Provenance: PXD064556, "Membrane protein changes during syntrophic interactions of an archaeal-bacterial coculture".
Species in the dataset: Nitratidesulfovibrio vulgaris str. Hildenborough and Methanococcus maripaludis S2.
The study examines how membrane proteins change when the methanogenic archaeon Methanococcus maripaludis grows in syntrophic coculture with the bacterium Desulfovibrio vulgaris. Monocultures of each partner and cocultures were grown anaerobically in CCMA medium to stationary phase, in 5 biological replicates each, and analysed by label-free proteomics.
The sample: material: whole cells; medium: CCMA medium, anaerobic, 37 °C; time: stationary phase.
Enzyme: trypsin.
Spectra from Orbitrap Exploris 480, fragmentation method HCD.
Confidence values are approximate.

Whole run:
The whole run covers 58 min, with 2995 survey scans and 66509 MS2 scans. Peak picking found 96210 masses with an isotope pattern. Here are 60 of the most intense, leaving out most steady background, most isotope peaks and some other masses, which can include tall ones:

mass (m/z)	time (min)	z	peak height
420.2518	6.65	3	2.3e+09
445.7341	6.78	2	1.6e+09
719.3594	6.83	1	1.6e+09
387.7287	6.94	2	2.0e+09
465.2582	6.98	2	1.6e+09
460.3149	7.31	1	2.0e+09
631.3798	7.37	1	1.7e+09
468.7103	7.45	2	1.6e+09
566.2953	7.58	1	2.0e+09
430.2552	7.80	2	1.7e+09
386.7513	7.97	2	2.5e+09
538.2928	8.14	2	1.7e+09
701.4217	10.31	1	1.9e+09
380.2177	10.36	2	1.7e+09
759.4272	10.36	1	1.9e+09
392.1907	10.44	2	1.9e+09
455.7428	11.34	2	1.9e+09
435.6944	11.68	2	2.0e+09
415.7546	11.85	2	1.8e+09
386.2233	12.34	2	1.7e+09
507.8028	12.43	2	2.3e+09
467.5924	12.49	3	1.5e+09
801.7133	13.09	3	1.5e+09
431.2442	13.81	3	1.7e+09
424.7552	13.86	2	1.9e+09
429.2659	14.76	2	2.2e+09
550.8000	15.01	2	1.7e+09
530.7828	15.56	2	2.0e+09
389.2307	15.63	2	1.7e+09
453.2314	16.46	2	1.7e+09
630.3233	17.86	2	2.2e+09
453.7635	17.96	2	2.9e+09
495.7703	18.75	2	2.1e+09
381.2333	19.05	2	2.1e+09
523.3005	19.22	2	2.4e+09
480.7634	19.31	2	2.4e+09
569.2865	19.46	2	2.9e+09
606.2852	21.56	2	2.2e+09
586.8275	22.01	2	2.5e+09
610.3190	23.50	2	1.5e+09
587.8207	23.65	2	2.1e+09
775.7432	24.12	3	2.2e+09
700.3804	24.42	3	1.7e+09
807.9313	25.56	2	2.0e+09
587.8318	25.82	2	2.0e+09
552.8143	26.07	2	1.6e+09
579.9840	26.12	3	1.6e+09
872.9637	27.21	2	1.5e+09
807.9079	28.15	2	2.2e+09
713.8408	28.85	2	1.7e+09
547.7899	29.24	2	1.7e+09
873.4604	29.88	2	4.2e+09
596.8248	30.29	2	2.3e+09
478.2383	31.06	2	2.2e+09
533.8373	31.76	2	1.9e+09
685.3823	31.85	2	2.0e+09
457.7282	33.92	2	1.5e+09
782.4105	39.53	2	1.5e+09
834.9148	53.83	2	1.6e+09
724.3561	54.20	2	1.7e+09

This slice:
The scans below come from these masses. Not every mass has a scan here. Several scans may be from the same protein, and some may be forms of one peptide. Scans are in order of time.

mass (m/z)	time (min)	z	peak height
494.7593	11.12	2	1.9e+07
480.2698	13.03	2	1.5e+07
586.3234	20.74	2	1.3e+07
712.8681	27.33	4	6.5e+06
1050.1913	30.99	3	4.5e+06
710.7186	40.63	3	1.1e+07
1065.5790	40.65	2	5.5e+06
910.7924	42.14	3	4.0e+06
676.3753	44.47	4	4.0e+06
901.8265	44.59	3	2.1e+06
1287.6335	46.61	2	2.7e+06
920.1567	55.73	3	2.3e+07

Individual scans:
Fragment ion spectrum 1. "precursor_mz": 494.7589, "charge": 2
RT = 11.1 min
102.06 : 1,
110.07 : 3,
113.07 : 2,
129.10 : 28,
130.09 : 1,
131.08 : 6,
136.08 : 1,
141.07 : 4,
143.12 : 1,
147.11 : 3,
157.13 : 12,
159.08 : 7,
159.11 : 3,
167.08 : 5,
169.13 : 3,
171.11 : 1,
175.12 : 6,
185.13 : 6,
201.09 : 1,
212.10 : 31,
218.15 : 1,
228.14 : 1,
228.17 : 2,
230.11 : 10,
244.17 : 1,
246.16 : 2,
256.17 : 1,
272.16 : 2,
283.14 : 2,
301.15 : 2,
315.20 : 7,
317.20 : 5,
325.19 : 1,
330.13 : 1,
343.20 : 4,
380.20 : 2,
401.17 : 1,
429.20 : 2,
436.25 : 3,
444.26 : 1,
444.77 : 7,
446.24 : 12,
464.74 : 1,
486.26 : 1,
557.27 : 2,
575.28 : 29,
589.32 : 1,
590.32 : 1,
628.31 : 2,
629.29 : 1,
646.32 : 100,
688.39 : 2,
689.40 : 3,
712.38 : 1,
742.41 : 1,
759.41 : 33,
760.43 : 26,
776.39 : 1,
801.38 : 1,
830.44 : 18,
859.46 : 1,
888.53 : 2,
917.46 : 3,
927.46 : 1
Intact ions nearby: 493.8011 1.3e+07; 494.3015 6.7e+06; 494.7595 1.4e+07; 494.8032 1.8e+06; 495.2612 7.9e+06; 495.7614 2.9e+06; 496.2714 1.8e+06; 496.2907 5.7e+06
Assigned peaks:
m/z 175.12: y1 +R
m/z 246.16: y2 +A
m/z 317.20: y3 +A
m/z 446.24: y4 +E
m/z 575.28: y5 +E
m/z 646.32: y6 +A
m/z 759.41: y7 +I
m/z 380.20: y7++
m/z 830.44: y8 +A
m/z 159.08: b2 +AS
m/z 230.11: b3 +A
m/z 343.20: b4 +I
m/z 557.27: y5-H2O
m/z 628.31: y6-H2O
m/z 629.29: y6-NH3
m/z 141.07: b2-H2O
m/z 212.10: b3-H2O
m/z 325.19: b4-H2O
m/z 131.08: a2
m/z 315.20: a4
m/z 157.13: int(AI-CO)
m/z 185.13: int(AI)
m/z 201.09: int(AE)
m/z 256.17: int(AIA)
m/z 272.16: int(SAI)
m/z 330.13: int(AEE)
m/z 102.06: imm. E
Putative IDs: {"ASAIAEEAAR": "confident, 99%"}

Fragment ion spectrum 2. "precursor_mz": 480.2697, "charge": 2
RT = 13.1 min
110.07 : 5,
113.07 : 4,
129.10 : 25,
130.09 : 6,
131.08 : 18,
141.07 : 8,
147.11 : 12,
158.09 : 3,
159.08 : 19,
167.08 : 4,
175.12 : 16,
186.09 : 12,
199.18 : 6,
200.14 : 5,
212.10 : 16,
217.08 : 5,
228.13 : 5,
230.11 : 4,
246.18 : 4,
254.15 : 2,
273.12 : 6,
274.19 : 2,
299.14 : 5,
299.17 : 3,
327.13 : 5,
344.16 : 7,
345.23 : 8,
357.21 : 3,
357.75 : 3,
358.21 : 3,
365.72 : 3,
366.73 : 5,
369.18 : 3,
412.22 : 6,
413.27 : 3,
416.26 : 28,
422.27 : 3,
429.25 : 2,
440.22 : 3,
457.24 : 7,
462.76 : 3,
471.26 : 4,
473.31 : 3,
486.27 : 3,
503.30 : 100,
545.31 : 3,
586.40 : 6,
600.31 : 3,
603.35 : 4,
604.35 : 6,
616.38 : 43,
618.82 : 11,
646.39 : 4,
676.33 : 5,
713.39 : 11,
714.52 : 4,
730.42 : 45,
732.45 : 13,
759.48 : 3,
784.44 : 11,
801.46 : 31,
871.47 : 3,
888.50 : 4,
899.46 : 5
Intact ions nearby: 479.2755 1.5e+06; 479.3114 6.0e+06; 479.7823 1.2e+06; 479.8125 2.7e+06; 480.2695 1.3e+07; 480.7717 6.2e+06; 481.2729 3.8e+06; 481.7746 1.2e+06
Assigned peaks:
m/z 175.12: y1 +R
m/z 274.19: y2 +V
m/z 345.23: y3 +A
m/z 416.26: y4 +A
m/z 503.30: y5 +S
m/z 616.38: y6 +L
m/z 730.42: y7 +N
m/z 801.46: y8 +A
m/z 888.50: y9 +S
m/z 159.08: b2 +AS
m/z 230.11: b3 +A
m/z 344.16: b4 +N
m/z 457.24: b5 +L
m/z 158.09: y1-NH3
m/z 486.27: y5-NH3
m/z 713.39: y7-NH3
m/z 784.44: y8-NH3
m/z 871.47: y9-NH3
m/z 141.07: b2-H2O
m/z 212.10: b3-H2O
m/z 327.13: b4-NH3
m/z 440.22: b5-NH3
m/z 131.08: a2
m/z 429.25: a5
m/z 471.26: prec-H2O++
m/z 186.09: int(AN)
m/z 200.14: int(NL-CO)
m/z 228.13: int(NL)
m/z 273.12: int(SAN)
m/z 299.17: int(ANL)
Putative IDs: {"ASANLSAAVR": "confident, 99%"}

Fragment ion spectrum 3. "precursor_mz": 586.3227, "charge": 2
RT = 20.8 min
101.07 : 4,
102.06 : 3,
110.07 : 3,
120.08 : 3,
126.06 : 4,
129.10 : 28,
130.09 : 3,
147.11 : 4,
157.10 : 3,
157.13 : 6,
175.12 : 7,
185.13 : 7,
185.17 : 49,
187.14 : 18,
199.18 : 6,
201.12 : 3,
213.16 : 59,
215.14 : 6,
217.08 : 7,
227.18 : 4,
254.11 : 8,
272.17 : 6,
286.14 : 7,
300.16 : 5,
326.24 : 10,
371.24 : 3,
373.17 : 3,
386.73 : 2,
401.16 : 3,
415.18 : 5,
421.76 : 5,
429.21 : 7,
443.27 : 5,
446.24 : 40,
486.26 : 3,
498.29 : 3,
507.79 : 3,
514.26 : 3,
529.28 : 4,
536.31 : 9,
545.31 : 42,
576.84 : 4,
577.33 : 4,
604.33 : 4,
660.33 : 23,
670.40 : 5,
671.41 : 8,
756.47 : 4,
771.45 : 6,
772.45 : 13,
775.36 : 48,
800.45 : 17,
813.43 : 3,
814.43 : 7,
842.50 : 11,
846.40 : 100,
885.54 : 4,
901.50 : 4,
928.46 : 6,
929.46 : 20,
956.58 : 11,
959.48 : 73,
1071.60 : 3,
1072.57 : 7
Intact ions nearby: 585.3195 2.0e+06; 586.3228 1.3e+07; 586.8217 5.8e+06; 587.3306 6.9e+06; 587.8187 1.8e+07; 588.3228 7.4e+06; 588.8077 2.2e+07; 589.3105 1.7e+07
Assigned peaks:
m/z 175.12: y1 +R
m/z 446.24: y4 +PSS
m/z 545.31: y5 +V
m/z 660.33: y6 +D
m/z 775.36: y7 +D
m/z 846.40: y8 +A
m/z 959.48: y9 +I
m/z 1072.57: y10 +L
m/z 213.16: b2 +VL
m/z 326.24: b3 +I
m/z 429.21: y4-NH3
m/z 185.17: a2
m/z 199.18: int(LI-CO)
m/z 227.18: int(LI)
m/z 300.16: int(IAD)
Putative IDs: {"VLIADDVPSSR": "confident, 99%"}

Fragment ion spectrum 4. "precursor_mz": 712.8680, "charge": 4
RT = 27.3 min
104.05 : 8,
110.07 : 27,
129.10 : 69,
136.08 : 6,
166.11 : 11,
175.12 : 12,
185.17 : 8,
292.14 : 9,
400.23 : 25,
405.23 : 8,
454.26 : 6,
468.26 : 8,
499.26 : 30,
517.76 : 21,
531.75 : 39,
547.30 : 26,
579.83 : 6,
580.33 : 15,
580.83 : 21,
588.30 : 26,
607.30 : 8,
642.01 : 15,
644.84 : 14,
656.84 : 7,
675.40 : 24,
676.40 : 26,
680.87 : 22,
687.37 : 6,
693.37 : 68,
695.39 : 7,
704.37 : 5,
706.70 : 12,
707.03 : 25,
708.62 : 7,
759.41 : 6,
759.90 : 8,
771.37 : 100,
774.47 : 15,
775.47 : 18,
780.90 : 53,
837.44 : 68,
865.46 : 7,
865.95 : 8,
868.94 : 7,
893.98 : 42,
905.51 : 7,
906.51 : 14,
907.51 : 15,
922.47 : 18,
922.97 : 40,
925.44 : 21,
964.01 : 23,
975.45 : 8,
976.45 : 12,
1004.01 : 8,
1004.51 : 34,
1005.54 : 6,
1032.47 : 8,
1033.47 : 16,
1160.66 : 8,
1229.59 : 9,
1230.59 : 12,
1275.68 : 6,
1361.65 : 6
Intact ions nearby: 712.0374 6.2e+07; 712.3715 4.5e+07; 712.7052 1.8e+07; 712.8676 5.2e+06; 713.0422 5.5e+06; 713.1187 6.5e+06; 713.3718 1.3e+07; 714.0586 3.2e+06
Assigned peaks:
m/z 175.12: y1 +R
m/z 166.11: y2++ +R
m/z 499.26: y10++
m/z 607.30: y12++ +TD
m/z 656.84: y13++ +V
m/z 780.90: y15++ +FT
m/z 837.44: y16++ +L
m/z 893.98: y17++ +L
m/z 642.01: y18+++ +H
m/z 693.37: y20+++ +PG
m/z 468.26: b4
m/z 771.37: b7 +STD
m/z 925.44: b9 +PG
m/z 531.75: b10++ +H
m/z 588.30: b11++ +L
m/z 644.84: b12++ +L
m/z 708.62: prec-NH3++++
m/z 405.23: int(PGHL)
m/z 110.07: imm. H
Putative IDs: {"RVPDSTDPGHLLFTVTDTGAGGPPERR": "fairly confident, 90%"}
Apparently also in the isolation window: KYGGPDEIDGPVMVKFPGAR (3+), giving y4 400.23, y5 547.30, y6 675.40, y7 774.47, y8 905.51, b9 975.45, b10 1032.47

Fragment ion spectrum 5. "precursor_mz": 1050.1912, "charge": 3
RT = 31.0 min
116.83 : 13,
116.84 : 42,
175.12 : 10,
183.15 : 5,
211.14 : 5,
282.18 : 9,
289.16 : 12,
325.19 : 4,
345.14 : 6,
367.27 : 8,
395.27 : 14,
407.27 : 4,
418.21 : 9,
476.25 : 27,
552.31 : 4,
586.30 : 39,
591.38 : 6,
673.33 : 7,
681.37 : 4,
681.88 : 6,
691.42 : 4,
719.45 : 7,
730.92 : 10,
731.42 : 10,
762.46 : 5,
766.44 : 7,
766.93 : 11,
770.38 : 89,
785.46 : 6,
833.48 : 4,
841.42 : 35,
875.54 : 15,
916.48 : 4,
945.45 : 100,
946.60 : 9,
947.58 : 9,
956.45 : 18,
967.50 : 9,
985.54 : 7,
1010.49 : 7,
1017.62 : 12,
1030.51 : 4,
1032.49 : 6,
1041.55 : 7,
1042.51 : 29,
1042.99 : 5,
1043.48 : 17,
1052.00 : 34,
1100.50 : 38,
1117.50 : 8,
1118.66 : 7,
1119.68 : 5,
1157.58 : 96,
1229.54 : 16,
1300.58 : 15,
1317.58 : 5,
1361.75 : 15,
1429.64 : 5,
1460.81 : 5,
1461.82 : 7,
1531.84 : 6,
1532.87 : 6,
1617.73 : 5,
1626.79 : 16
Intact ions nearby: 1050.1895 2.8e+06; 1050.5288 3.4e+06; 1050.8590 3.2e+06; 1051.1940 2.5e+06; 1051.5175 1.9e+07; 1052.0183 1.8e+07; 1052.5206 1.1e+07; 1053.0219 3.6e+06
Assigned peaks:
m/z 175.12: y1 +R
m/z 289.16: y2 +N
m/z 418.21: y3 +E
m/z 586.30: y5 +PA
m/z 673.33: y6 +S
m/z 770.38: y7 +P
m/z 841.42: y8 +A
m/z 956.45: y9 +D
m/z 1043.48: y10 +S
m/z 1100.50: y11 +G
m/z 1229.54: y12 +E
m/z 1300.58: y13 +A
m/z 1429.64: y14 +E
m/z 282.18: b3 +LAP
m/z 395.27: b4 +L
m/z 591.38: b6 +PV
m/z 719.45: b7 +Q
m/z 875.54: b9 +GV
m/z 1017.62: b11 +AA
m/z 1118.66: b12 +T
m/z 1361.75: b15 +GAD
m/z 1460.81: b16 +V
m/z 1531.84: b17 +A
m/z 367.27: a4
m/z 183.15: int(PL-CO)
m/z 211.14: int(PL)
m/z 325.19: int(PVQ)
m/z 345.14: int(TGAD)
m/z 407.27: int(PLPV)
m/z 552.31: int(PVQGVA)
m/z 1461.82: b16 M+1
Putative IDs: {"LAPLPVQGVAATGADVASTEAEGSDAPSPAENR": "confident, 99%"}

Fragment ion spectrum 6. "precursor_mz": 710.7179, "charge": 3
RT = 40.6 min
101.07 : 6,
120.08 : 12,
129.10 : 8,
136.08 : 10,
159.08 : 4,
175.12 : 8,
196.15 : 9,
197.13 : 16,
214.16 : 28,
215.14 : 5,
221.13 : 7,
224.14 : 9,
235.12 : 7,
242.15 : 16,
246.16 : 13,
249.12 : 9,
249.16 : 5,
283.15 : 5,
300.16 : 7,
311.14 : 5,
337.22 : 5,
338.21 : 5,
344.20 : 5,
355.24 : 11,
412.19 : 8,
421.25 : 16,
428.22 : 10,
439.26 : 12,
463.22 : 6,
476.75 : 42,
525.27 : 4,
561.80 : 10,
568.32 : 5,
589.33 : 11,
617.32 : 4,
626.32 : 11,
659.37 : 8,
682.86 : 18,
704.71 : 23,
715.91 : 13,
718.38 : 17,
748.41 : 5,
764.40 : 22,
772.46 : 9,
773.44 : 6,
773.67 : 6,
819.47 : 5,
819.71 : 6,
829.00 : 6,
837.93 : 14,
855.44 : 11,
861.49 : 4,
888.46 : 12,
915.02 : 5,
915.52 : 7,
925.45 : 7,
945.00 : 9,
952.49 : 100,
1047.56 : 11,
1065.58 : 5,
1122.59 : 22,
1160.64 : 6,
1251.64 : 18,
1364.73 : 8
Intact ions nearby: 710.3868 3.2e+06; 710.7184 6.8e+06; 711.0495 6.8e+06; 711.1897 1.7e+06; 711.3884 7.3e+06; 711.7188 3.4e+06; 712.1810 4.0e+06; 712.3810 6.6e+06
Assigned peaks:
m/z 175.12: y1 +R
m/z 246.16: y2 +A
m/z 589.33: y5 +TLE
m/z 718.38: y6 +E
m/z 855.44: y7 +H
m/z 428.22: y7++
m/z 952.49: y8 +P
m/z 476.75: y8++
m/z 1122.59: y10 +GL
m/z 561.80: y10++
m/z 1251.64: y11 +E
m/z 626.32: y11++
m/z 1364.73: y12 +L
m/z 682.86: y12++
m/z 764.40: y13++ +Y
m/z 837.93: y14++ +F
m/z 888.46: y15++ +T
m/z 945.00: y16++ +L
m/z 242.15: b2 +QL
m/z 355.24: b3 +L
m/z 617.32: y11-H2O++
m/z 224.14: b2-H2O
m/z 337.22: b3-H2O
m/z 338.21: b3-NH3
m/z 439.26: b4-NH3
m/z 748.41: b6-H2O
m/z 861.49: b7-H2O
m/z 1047.56: b9-H2O
m/z 1160.64: b10-H2O
m/z 101.07: a1
m/z 214.16: a2
m/z 704.71: prec-H2O+++
m/z 197.13: int(LT-H2O)
m/z 215.14: int(LT)
m/z 221.13: int(TF-CO)
m/z 235.12: int(PH)
m/z 249.12: int(TF)
m/z 283.15: int(FY-CO)
m/z 300.16: int(LEG)
m/z 311.14: int(FY)
m/z 412.19: int(TFY)
m/z 463.22: int(YLEG)
m/z 525.27: int(LTFY)
m/z 120.08: imm. F
m/z 136.08: imm. Y
Putative IDs: {"QLLTFYLEGLPHETLEAR": "confident, 99%"}

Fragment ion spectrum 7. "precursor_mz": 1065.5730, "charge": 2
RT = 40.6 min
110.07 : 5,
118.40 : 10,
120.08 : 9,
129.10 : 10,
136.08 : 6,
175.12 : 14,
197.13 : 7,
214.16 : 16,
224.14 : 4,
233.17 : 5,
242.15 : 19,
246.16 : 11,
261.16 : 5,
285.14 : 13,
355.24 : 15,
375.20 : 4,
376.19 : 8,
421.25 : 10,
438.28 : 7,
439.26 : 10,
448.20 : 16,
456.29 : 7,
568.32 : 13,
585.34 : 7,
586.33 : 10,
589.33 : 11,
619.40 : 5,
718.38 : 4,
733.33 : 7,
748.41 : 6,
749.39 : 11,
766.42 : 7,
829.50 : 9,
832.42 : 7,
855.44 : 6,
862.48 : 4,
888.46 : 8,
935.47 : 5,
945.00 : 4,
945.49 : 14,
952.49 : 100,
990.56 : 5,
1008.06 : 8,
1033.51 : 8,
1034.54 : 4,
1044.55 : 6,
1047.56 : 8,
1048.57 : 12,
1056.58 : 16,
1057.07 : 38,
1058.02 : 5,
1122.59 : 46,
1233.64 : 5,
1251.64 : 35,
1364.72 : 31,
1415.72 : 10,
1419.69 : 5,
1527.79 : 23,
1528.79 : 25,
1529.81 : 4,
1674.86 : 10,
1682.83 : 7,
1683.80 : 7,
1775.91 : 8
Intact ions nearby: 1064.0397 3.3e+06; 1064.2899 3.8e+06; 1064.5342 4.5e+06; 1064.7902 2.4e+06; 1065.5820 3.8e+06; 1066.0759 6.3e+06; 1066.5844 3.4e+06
The same neutral mass as scan 6, at another charge and at about the same time. The peaks in common include that scan's y6, y7, y8, y10, y11, y12, y15++ and y16++.
Assigned peaks:
m/z 175.12: y1 +R
m/z 246.16: y2 +A
m/z 375.20: y3 +E
m/z 589.33: y5 +TL
m/z 718.38: y6 +E
m/z 855.44: y7 +H
m/z 952.49: y8 +P
m/z 1122.59: y10 +GL
m/z 1251.64: y11 +E
m/z 1364.72: y12 +L
m/z 1527.79: y13 +Y
m/z 1674.86: y14 +F
m/z 1775.91: y15 +T
m/z 888.46: y15++
m/z 945.00: y16++ +L
m/z 242.15: b2 +QL
m/z 355.24: b3 +L
m/z 456.29: b4 +T
m/z 766.42: b6 +FY
m/z 935.47: y8-NH3
m/z 1233.64: y11-H2O
m/z 224.14: b2-H2O
m/z 438.28: b4-H2O
m/z 439.26: b4-NH3
m/z 585.34: b5-H2O
m/z 586.33: b5-NH3
m/z 748.41: b6-H2O
m/z 749.39: b6-NH3
m/z 862.48: b7-NH3
m/z 1047.56: b9-H2O
m/z 214.16: a2
m/z 1056.58: prec-H2O++
m/z 1057.07: prec-NH3++
m/z 110.07: imm. H
m/z 120.08: imm. F
m/z 136.08: imm. Y
m/z 1528.79: y13 M+1
Putative IDs: {"QLLTFYLEGLPHETLEAR": "confident, 99%"}

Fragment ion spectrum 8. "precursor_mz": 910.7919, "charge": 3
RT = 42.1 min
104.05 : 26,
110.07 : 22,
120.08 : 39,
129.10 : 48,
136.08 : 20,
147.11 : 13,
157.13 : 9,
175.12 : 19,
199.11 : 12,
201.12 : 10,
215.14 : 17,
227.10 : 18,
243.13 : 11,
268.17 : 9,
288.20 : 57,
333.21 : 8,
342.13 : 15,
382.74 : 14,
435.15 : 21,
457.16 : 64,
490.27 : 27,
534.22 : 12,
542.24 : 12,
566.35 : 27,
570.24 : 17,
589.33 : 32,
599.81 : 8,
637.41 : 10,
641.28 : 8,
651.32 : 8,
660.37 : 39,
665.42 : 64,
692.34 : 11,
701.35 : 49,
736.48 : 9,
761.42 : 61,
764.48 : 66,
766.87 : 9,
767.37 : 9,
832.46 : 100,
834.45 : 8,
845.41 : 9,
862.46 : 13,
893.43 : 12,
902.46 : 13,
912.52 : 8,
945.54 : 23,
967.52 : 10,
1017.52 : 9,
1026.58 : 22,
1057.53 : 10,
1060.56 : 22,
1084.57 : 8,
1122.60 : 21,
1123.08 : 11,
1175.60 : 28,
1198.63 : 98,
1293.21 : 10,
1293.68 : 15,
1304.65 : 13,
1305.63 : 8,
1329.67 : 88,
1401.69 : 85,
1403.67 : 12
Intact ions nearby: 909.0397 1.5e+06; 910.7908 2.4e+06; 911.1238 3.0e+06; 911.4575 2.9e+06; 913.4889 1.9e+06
Assigned peaks:
m/z 175.12: y1 +R
m/z 288.20: y2 +I
m/z 490.27: y4 +SD
m/z 589.33: y5 +V
m/z 660.37: y6 +A
m/z 761.42: y7 +T
m/z 832.46: y8 +A
m/z 945.54: y9 +I
m/z 1060.56: y10 +D
m/z 1175.60: y11 +D
m/z 1304.65: y12 +E
m/z 1401.69: y13 +P
m/z 701.35: y13++
m/z 766.87: y14++ +M
m/z 566.35: b6
m/z 665.42: b7 +V
m/z 333.21: b7++
m/z 764.48: b8 +V
m/z 382.74: b8++
m/z 1026.58: b10 +FD
m/z 1198.63: b12 +GD
m/z 599.81: b12++
m/z 1329.67: b13 +M
m/z 692.34: y13-H2O++
m/z 637.41: a7
m/z 736.48: a8
m/z 199.11: int(PE-CO)
m/z 227.10: int(PE)
m/z 342.13: int(PED)
m/z 435.15: int(FDGD)
m/z 457.16: int(PEDD)
m/z 570.24: int(PEDDI)
m/z 641.28: int(PEDDIA)
m/z 104.05: imm. M
m/z 120.08: imm. F
m/z 767.37: y14++ M+1
Putative IDs: {"RAPAGLVVFDGDMPEDDIATAVSDIR": "confident, 99%"}

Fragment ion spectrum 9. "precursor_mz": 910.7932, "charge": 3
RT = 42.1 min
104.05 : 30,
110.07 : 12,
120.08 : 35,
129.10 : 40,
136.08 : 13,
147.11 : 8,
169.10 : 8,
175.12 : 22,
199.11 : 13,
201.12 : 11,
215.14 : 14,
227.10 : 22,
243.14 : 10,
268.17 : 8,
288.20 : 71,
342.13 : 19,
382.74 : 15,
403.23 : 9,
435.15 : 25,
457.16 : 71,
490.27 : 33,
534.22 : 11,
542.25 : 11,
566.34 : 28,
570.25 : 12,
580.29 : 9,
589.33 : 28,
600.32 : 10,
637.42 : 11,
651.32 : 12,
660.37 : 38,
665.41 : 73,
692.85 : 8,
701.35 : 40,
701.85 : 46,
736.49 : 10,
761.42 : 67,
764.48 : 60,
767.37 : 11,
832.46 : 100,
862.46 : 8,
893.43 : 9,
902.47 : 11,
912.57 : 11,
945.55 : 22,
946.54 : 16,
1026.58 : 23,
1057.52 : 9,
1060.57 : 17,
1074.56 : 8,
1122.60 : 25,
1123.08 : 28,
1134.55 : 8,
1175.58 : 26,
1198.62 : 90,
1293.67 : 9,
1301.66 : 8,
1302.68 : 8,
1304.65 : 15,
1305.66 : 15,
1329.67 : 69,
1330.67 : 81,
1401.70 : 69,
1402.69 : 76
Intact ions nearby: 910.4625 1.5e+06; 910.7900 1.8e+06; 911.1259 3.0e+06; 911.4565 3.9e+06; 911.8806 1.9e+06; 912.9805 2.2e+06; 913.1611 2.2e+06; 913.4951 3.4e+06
The same precursor as scan 8 and at about the same time. Shared peaks include scan 8's y7, y8, y9, y10, y11, y12, y13 and y13++.
Assigned peaks:
m/z 175.12: y1 +R
m/z 288.20: y2 +I
m/z 403.23: y3 +D
m/z 490.27: y4 +S
m/z 589.33: y5 +V
m/z 660.37: y6 +A
m/z 761.42: y7 +T
m/z 832.46: y8 +A
m/z 945.55: y9 +I
m/z 1060.57: y10 +D
m/z 1175.58: y11 +D
m/z 1304.65: y12 +E
m/z 1401.70: y13 +P
m/z 701.35: y13++
m/z 566.34: b6
m/z 665.41: b7 +V
m/z 764.48: b8 +V
m/z 382.74: b8++
m/z 1026.58: b10 +FD
m/z 1198.62: b12 +GD
m/z 1329.67: b13 +M
m/z 637.42: a7
m/z 736.49: a8
m/z 169.10: int(AP)
m/z 199.11: int(PE-CO)
m/z 227.10: int(PE)
m/z 342.13: int(PED)
m/z 435.15: int(FDGD)
m/z 457.16: int(PEDD)
m/z 570.25: int(PEDDI)
m/z 104.05: imm. M
m/z 120.08: imm. F
m/z 701.85: y13++ M+1
m/z 1305.66: y12 M+1
m/z 1330.67: b13 M+1
m/z 1402.69: y13 M+1
Putative IDs: {"RAPAGLVVFDGDMPEDDIATAVSDIR": "confident, 99%"}

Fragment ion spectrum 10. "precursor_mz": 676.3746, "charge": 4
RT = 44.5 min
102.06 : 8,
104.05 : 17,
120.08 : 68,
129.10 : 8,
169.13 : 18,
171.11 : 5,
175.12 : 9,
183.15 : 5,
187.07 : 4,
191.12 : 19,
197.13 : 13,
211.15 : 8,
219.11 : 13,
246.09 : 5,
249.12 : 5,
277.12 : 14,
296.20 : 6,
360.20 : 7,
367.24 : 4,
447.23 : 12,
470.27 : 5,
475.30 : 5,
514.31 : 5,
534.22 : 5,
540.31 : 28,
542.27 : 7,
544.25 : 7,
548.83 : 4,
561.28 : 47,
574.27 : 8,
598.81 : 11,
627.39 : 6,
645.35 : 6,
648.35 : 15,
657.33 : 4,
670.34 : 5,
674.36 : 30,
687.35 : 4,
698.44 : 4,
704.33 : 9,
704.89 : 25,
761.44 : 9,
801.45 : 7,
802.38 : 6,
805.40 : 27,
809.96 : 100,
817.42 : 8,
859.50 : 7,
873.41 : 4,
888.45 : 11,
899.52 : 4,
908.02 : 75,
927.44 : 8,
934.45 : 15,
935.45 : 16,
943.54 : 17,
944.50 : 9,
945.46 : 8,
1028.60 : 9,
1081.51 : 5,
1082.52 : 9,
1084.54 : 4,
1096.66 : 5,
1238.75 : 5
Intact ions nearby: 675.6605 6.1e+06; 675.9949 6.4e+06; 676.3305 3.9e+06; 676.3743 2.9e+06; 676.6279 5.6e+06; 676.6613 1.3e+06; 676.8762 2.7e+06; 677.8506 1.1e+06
Assigned peaks:
m/z 175.12: y1 +R
m/z 645.35: y5
m/z 542.27: y9++
m/z 598.81: y10++ +L
m/z 648.35: y11++ +V
m/z 704.89: y12++ +L
m/z 761.44: y13++ +L
m/z 809.96: y14++ +P
m/z 540.31: y14+++
m/z 859.50: y15++ +V
m/z 908.02: y16++ +P
m/z 943.54: y17++ +A
m/z 1028.60: y19++ +GL
m/z 219.11: b2 +AF
m/z 534.22: b5 +EGE
m/z 704.33: b7 +LG
m/z 817.42: b8 +L
m/z 888.45: b9 +A
m/z 801.45: y14-NH3++
m/z 899.52: y16-NH3++
m/z 191.12: a2
m/z 169.13: int(PV-CO)
m/z 171.11: int(LG)
m/z 183.15: int(PL-CO)
m/z 187.07: int(EG)
m/z 197.13: int(PV)
m/z 211.15: int(PL)
m/z 249.12: int(FE-CO)
m/z 277.12: int(FE)
m/z 102.06: imm. E
m/z 120.08: imm. F
Putative IDs: {"AFEGELGLAPVPLLVLVSHDEQGRR": "confident, 99%"}
Apparently also in the isolation window: MNTQVIDAAFEMINSGQR (3+), giving b2 246.09, y3 360.20, y4 447.23, y5 561.28, b5 574.27, y6 674.36, b6 687.35, b7 802.38, y7 805.40, y8 934.45, y9 1081.51

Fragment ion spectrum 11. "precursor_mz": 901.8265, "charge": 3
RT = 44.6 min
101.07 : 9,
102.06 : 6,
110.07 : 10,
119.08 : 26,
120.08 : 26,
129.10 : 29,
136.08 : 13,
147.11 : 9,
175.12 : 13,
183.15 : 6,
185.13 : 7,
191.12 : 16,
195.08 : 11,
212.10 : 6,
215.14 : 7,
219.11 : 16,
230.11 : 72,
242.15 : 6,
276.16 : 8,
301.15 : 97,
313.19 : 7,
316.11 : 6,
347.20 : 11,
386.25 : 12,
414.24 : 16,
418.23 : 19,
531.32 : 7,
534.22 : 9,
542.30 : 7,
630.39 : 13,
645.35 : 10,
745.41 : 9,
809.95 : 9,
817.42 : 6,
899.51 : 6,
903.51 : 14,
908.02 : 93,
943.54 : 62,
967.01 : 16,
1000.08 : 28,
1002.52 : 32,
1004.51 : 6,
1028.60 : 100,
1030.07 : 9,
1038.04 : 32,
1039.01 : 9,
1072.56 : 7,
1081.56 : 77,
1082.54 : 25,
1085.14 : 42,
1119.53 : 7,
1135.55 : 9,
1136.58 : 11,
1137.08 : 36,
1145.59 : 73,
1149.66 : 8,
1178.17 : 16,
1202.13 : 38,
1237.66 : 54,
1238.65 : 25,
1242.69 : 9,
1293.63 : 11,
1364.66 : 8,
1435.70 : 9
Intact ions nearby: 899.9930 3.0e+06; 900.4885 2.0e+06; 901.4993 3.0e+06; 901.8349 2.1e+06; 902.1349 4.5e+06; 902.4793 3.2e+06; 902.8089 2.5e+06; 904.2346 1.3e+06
Assigned peaks:
m/z 175.12: y1 +R
m/z 645.35: y5
m/z 809.95: y14++
m/z 908.02: y16++ +PV
m/z 943.54: y17++ +A
m/z 1000.08: y18++ +L
m/z 1028.60: y19++ +G
m/z 1085.14: y20++ +L
m/z 1149.66: y21++ +E
m/z 1178.17: y22++ +G
m/z 1242.69: y23++ +E
m/z 219.11: b2 +AF
m/z 534.22: b5 +EGE
m/z 817.42: b8 +LGL
m/z 899.51: y16-NH3++
m/z 191.12: a2
m/z 242.15: int(GLA)
m/z 101.07: imm. Q
m/z 102.06: imm. E
m/z 110.07: imm. H
m/z 120.08: imm. F
Putative IDs: {"AFEGELGLAPVPLLVLVSHDEQGRR selected as M+1": "fairly confident, 90%"}

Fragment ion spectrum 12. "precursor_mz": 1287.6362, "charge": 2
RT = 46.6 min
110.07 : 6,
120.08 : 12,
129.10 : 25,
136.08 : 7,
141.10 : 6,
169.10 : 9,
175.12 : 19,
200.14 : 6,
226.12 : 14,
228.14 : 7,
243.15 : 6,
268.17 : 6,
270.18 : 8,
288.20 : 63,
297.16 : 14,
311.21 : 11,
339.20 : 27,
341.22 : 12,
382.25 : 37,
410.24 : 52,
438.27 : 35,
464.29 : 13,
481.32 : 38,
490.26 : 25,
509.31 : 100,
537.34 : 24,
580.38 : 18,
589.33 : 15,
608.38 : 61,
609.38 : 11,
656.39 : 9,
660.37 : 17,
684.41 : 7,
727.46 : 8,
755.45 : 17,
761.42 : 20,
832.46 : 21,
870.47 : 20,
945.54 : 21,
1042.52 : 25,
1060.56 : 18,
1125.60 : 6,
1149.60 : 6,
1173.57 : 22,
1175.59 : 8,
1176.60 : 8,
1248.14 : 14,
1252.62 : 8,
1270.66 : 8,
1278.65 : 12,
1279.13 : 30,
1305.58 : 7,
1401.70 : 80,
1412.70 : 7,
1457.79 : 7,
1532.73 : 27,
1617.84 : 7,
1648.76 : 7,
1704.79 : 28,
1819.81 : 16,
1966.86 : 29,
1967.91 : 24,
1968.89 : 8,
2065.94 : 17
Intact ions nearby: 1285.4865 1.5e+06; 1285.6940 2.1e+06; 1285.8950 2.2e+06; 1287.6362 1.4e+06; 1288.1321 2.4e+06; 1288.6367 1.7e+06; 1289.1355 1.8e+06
Compared with scan 8, this peptide measures about 156.10 Da lighter. The peaks in common include scan 8's y5, y6, y7, y8, y9, y10, y11 and y13. Shifted by that mass: scan 8's b6 to 410.24 (b5 here), b7 to 509.31 (b6 here), b8 to 608.38 (b7 here), b10 to 870.47 (b9 here), b12 to 1042.52 (b11 here).
Assigned peaks:
m/z 175.12: y1 +R
m/z 288.20: y2 +I
m/z 490.26: y4 +SD
m/z 589.33: y5 +V
m/z 660.37: y6 +A
m/z 761.42: y7 +T
m/z 832.46: y8 +A
m/z 945.54: y9 +I
m/z 1060.56: y10 +D
m/z 1175.59: y11 +D
m/z 1401.70: y13 +PE
m/z 1532.73: y14 +M
m/z 1704.79: y16 +GD
m/z 1819.81: y17 +D
m/z 1966.86: y18 +F
m/z 2065.94: y19 +V
m/z 169.10: b2 +AP
m/z 297.16: b4 +AG
m/z 410.24: b5 +L
m/z 509.31: b6 +V
m/z 608.38: b7 +V
m/z 755.45: b8 +F
m/z 870.47: b9 +D
m/z 1042.52: b11 +GD
m/z 1173.57: b12 +M
m/z 1252.62: b13-H2O
m/z 1967.91: b20-H2O
m/z 141.10: a2
m/z 382.25: a5
m/z 481.32: a6
m/z 580.38: a7
m/z 727.46: a8
m/z 1279.13: prec-NH3++
m/z 226.12: int(PAG)
m/z 270.18: int(GLV)
m/z 339.20: int(PAGL)
m/z 341.22: int(AGLV)
m/z 438.27: int(PAGLV)
m/z 537.34: int(PAGLVV)
m/z 120.08: imm. F
m/z 1176.60: y11 M+1
Putative IDs: {"APAGLVVFDGDMPEDDIATAVSDIR": "confident, 99%"}

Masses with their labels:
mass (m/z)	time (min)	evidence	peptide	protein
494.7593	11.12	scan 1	ASAIAEEAAR	Response regulator (Q728M3)
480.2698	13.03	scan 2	ASANLSAAVR	Response regulator (Q728M3)
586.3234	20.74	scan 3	VLIADDVPSSR	Response regulator (Q728M3)
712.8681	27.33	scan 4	RVPDSTDPGHLLFTVTDTGAGGPPERR	Response regulator (Q728M3)
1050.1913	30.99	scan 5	LAPLPVQGVAATGADVASTEAEGSDAPSPAENR	Response regulator (Q728M3)
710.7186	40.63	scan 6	QLLTFYLEGLPHETLEAR	Response regulator (Q728M3)
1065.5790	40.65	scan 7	QLLTFYLEGLPHETLEAR	Response regulator (Q728M3)
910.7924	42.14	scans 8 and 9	RAPAGLVVFDGDMPEDDIATAVSDIR	Response regulator (Q728M3)
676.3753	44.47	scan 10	AFEGELGLAPVPLLVLVSHDEQGRR	Response regulator (Q728M3)
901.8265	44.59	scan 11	AFEGELGLAPVPLLVLVSHDEQGRR selected as M+1	Response regulator (Q728M3)
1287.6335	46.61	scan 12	APAGLVVFDGDMPEDDIATAVSDIR	Response regulator (Q728M3)
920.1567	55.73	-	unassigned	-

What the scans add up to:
- Scans 1, 2, 3, 4, 5, 6, 7, 8, 9, 10, 11 and 12: 9 peptides of Response regulator (DVU_2580, Q728M3, Nitratidesulfovibrio vulgaris). These scans cover residues 678-704, 773-801, 812-862, 888-920 and 1211-1230 of its 1373 residues.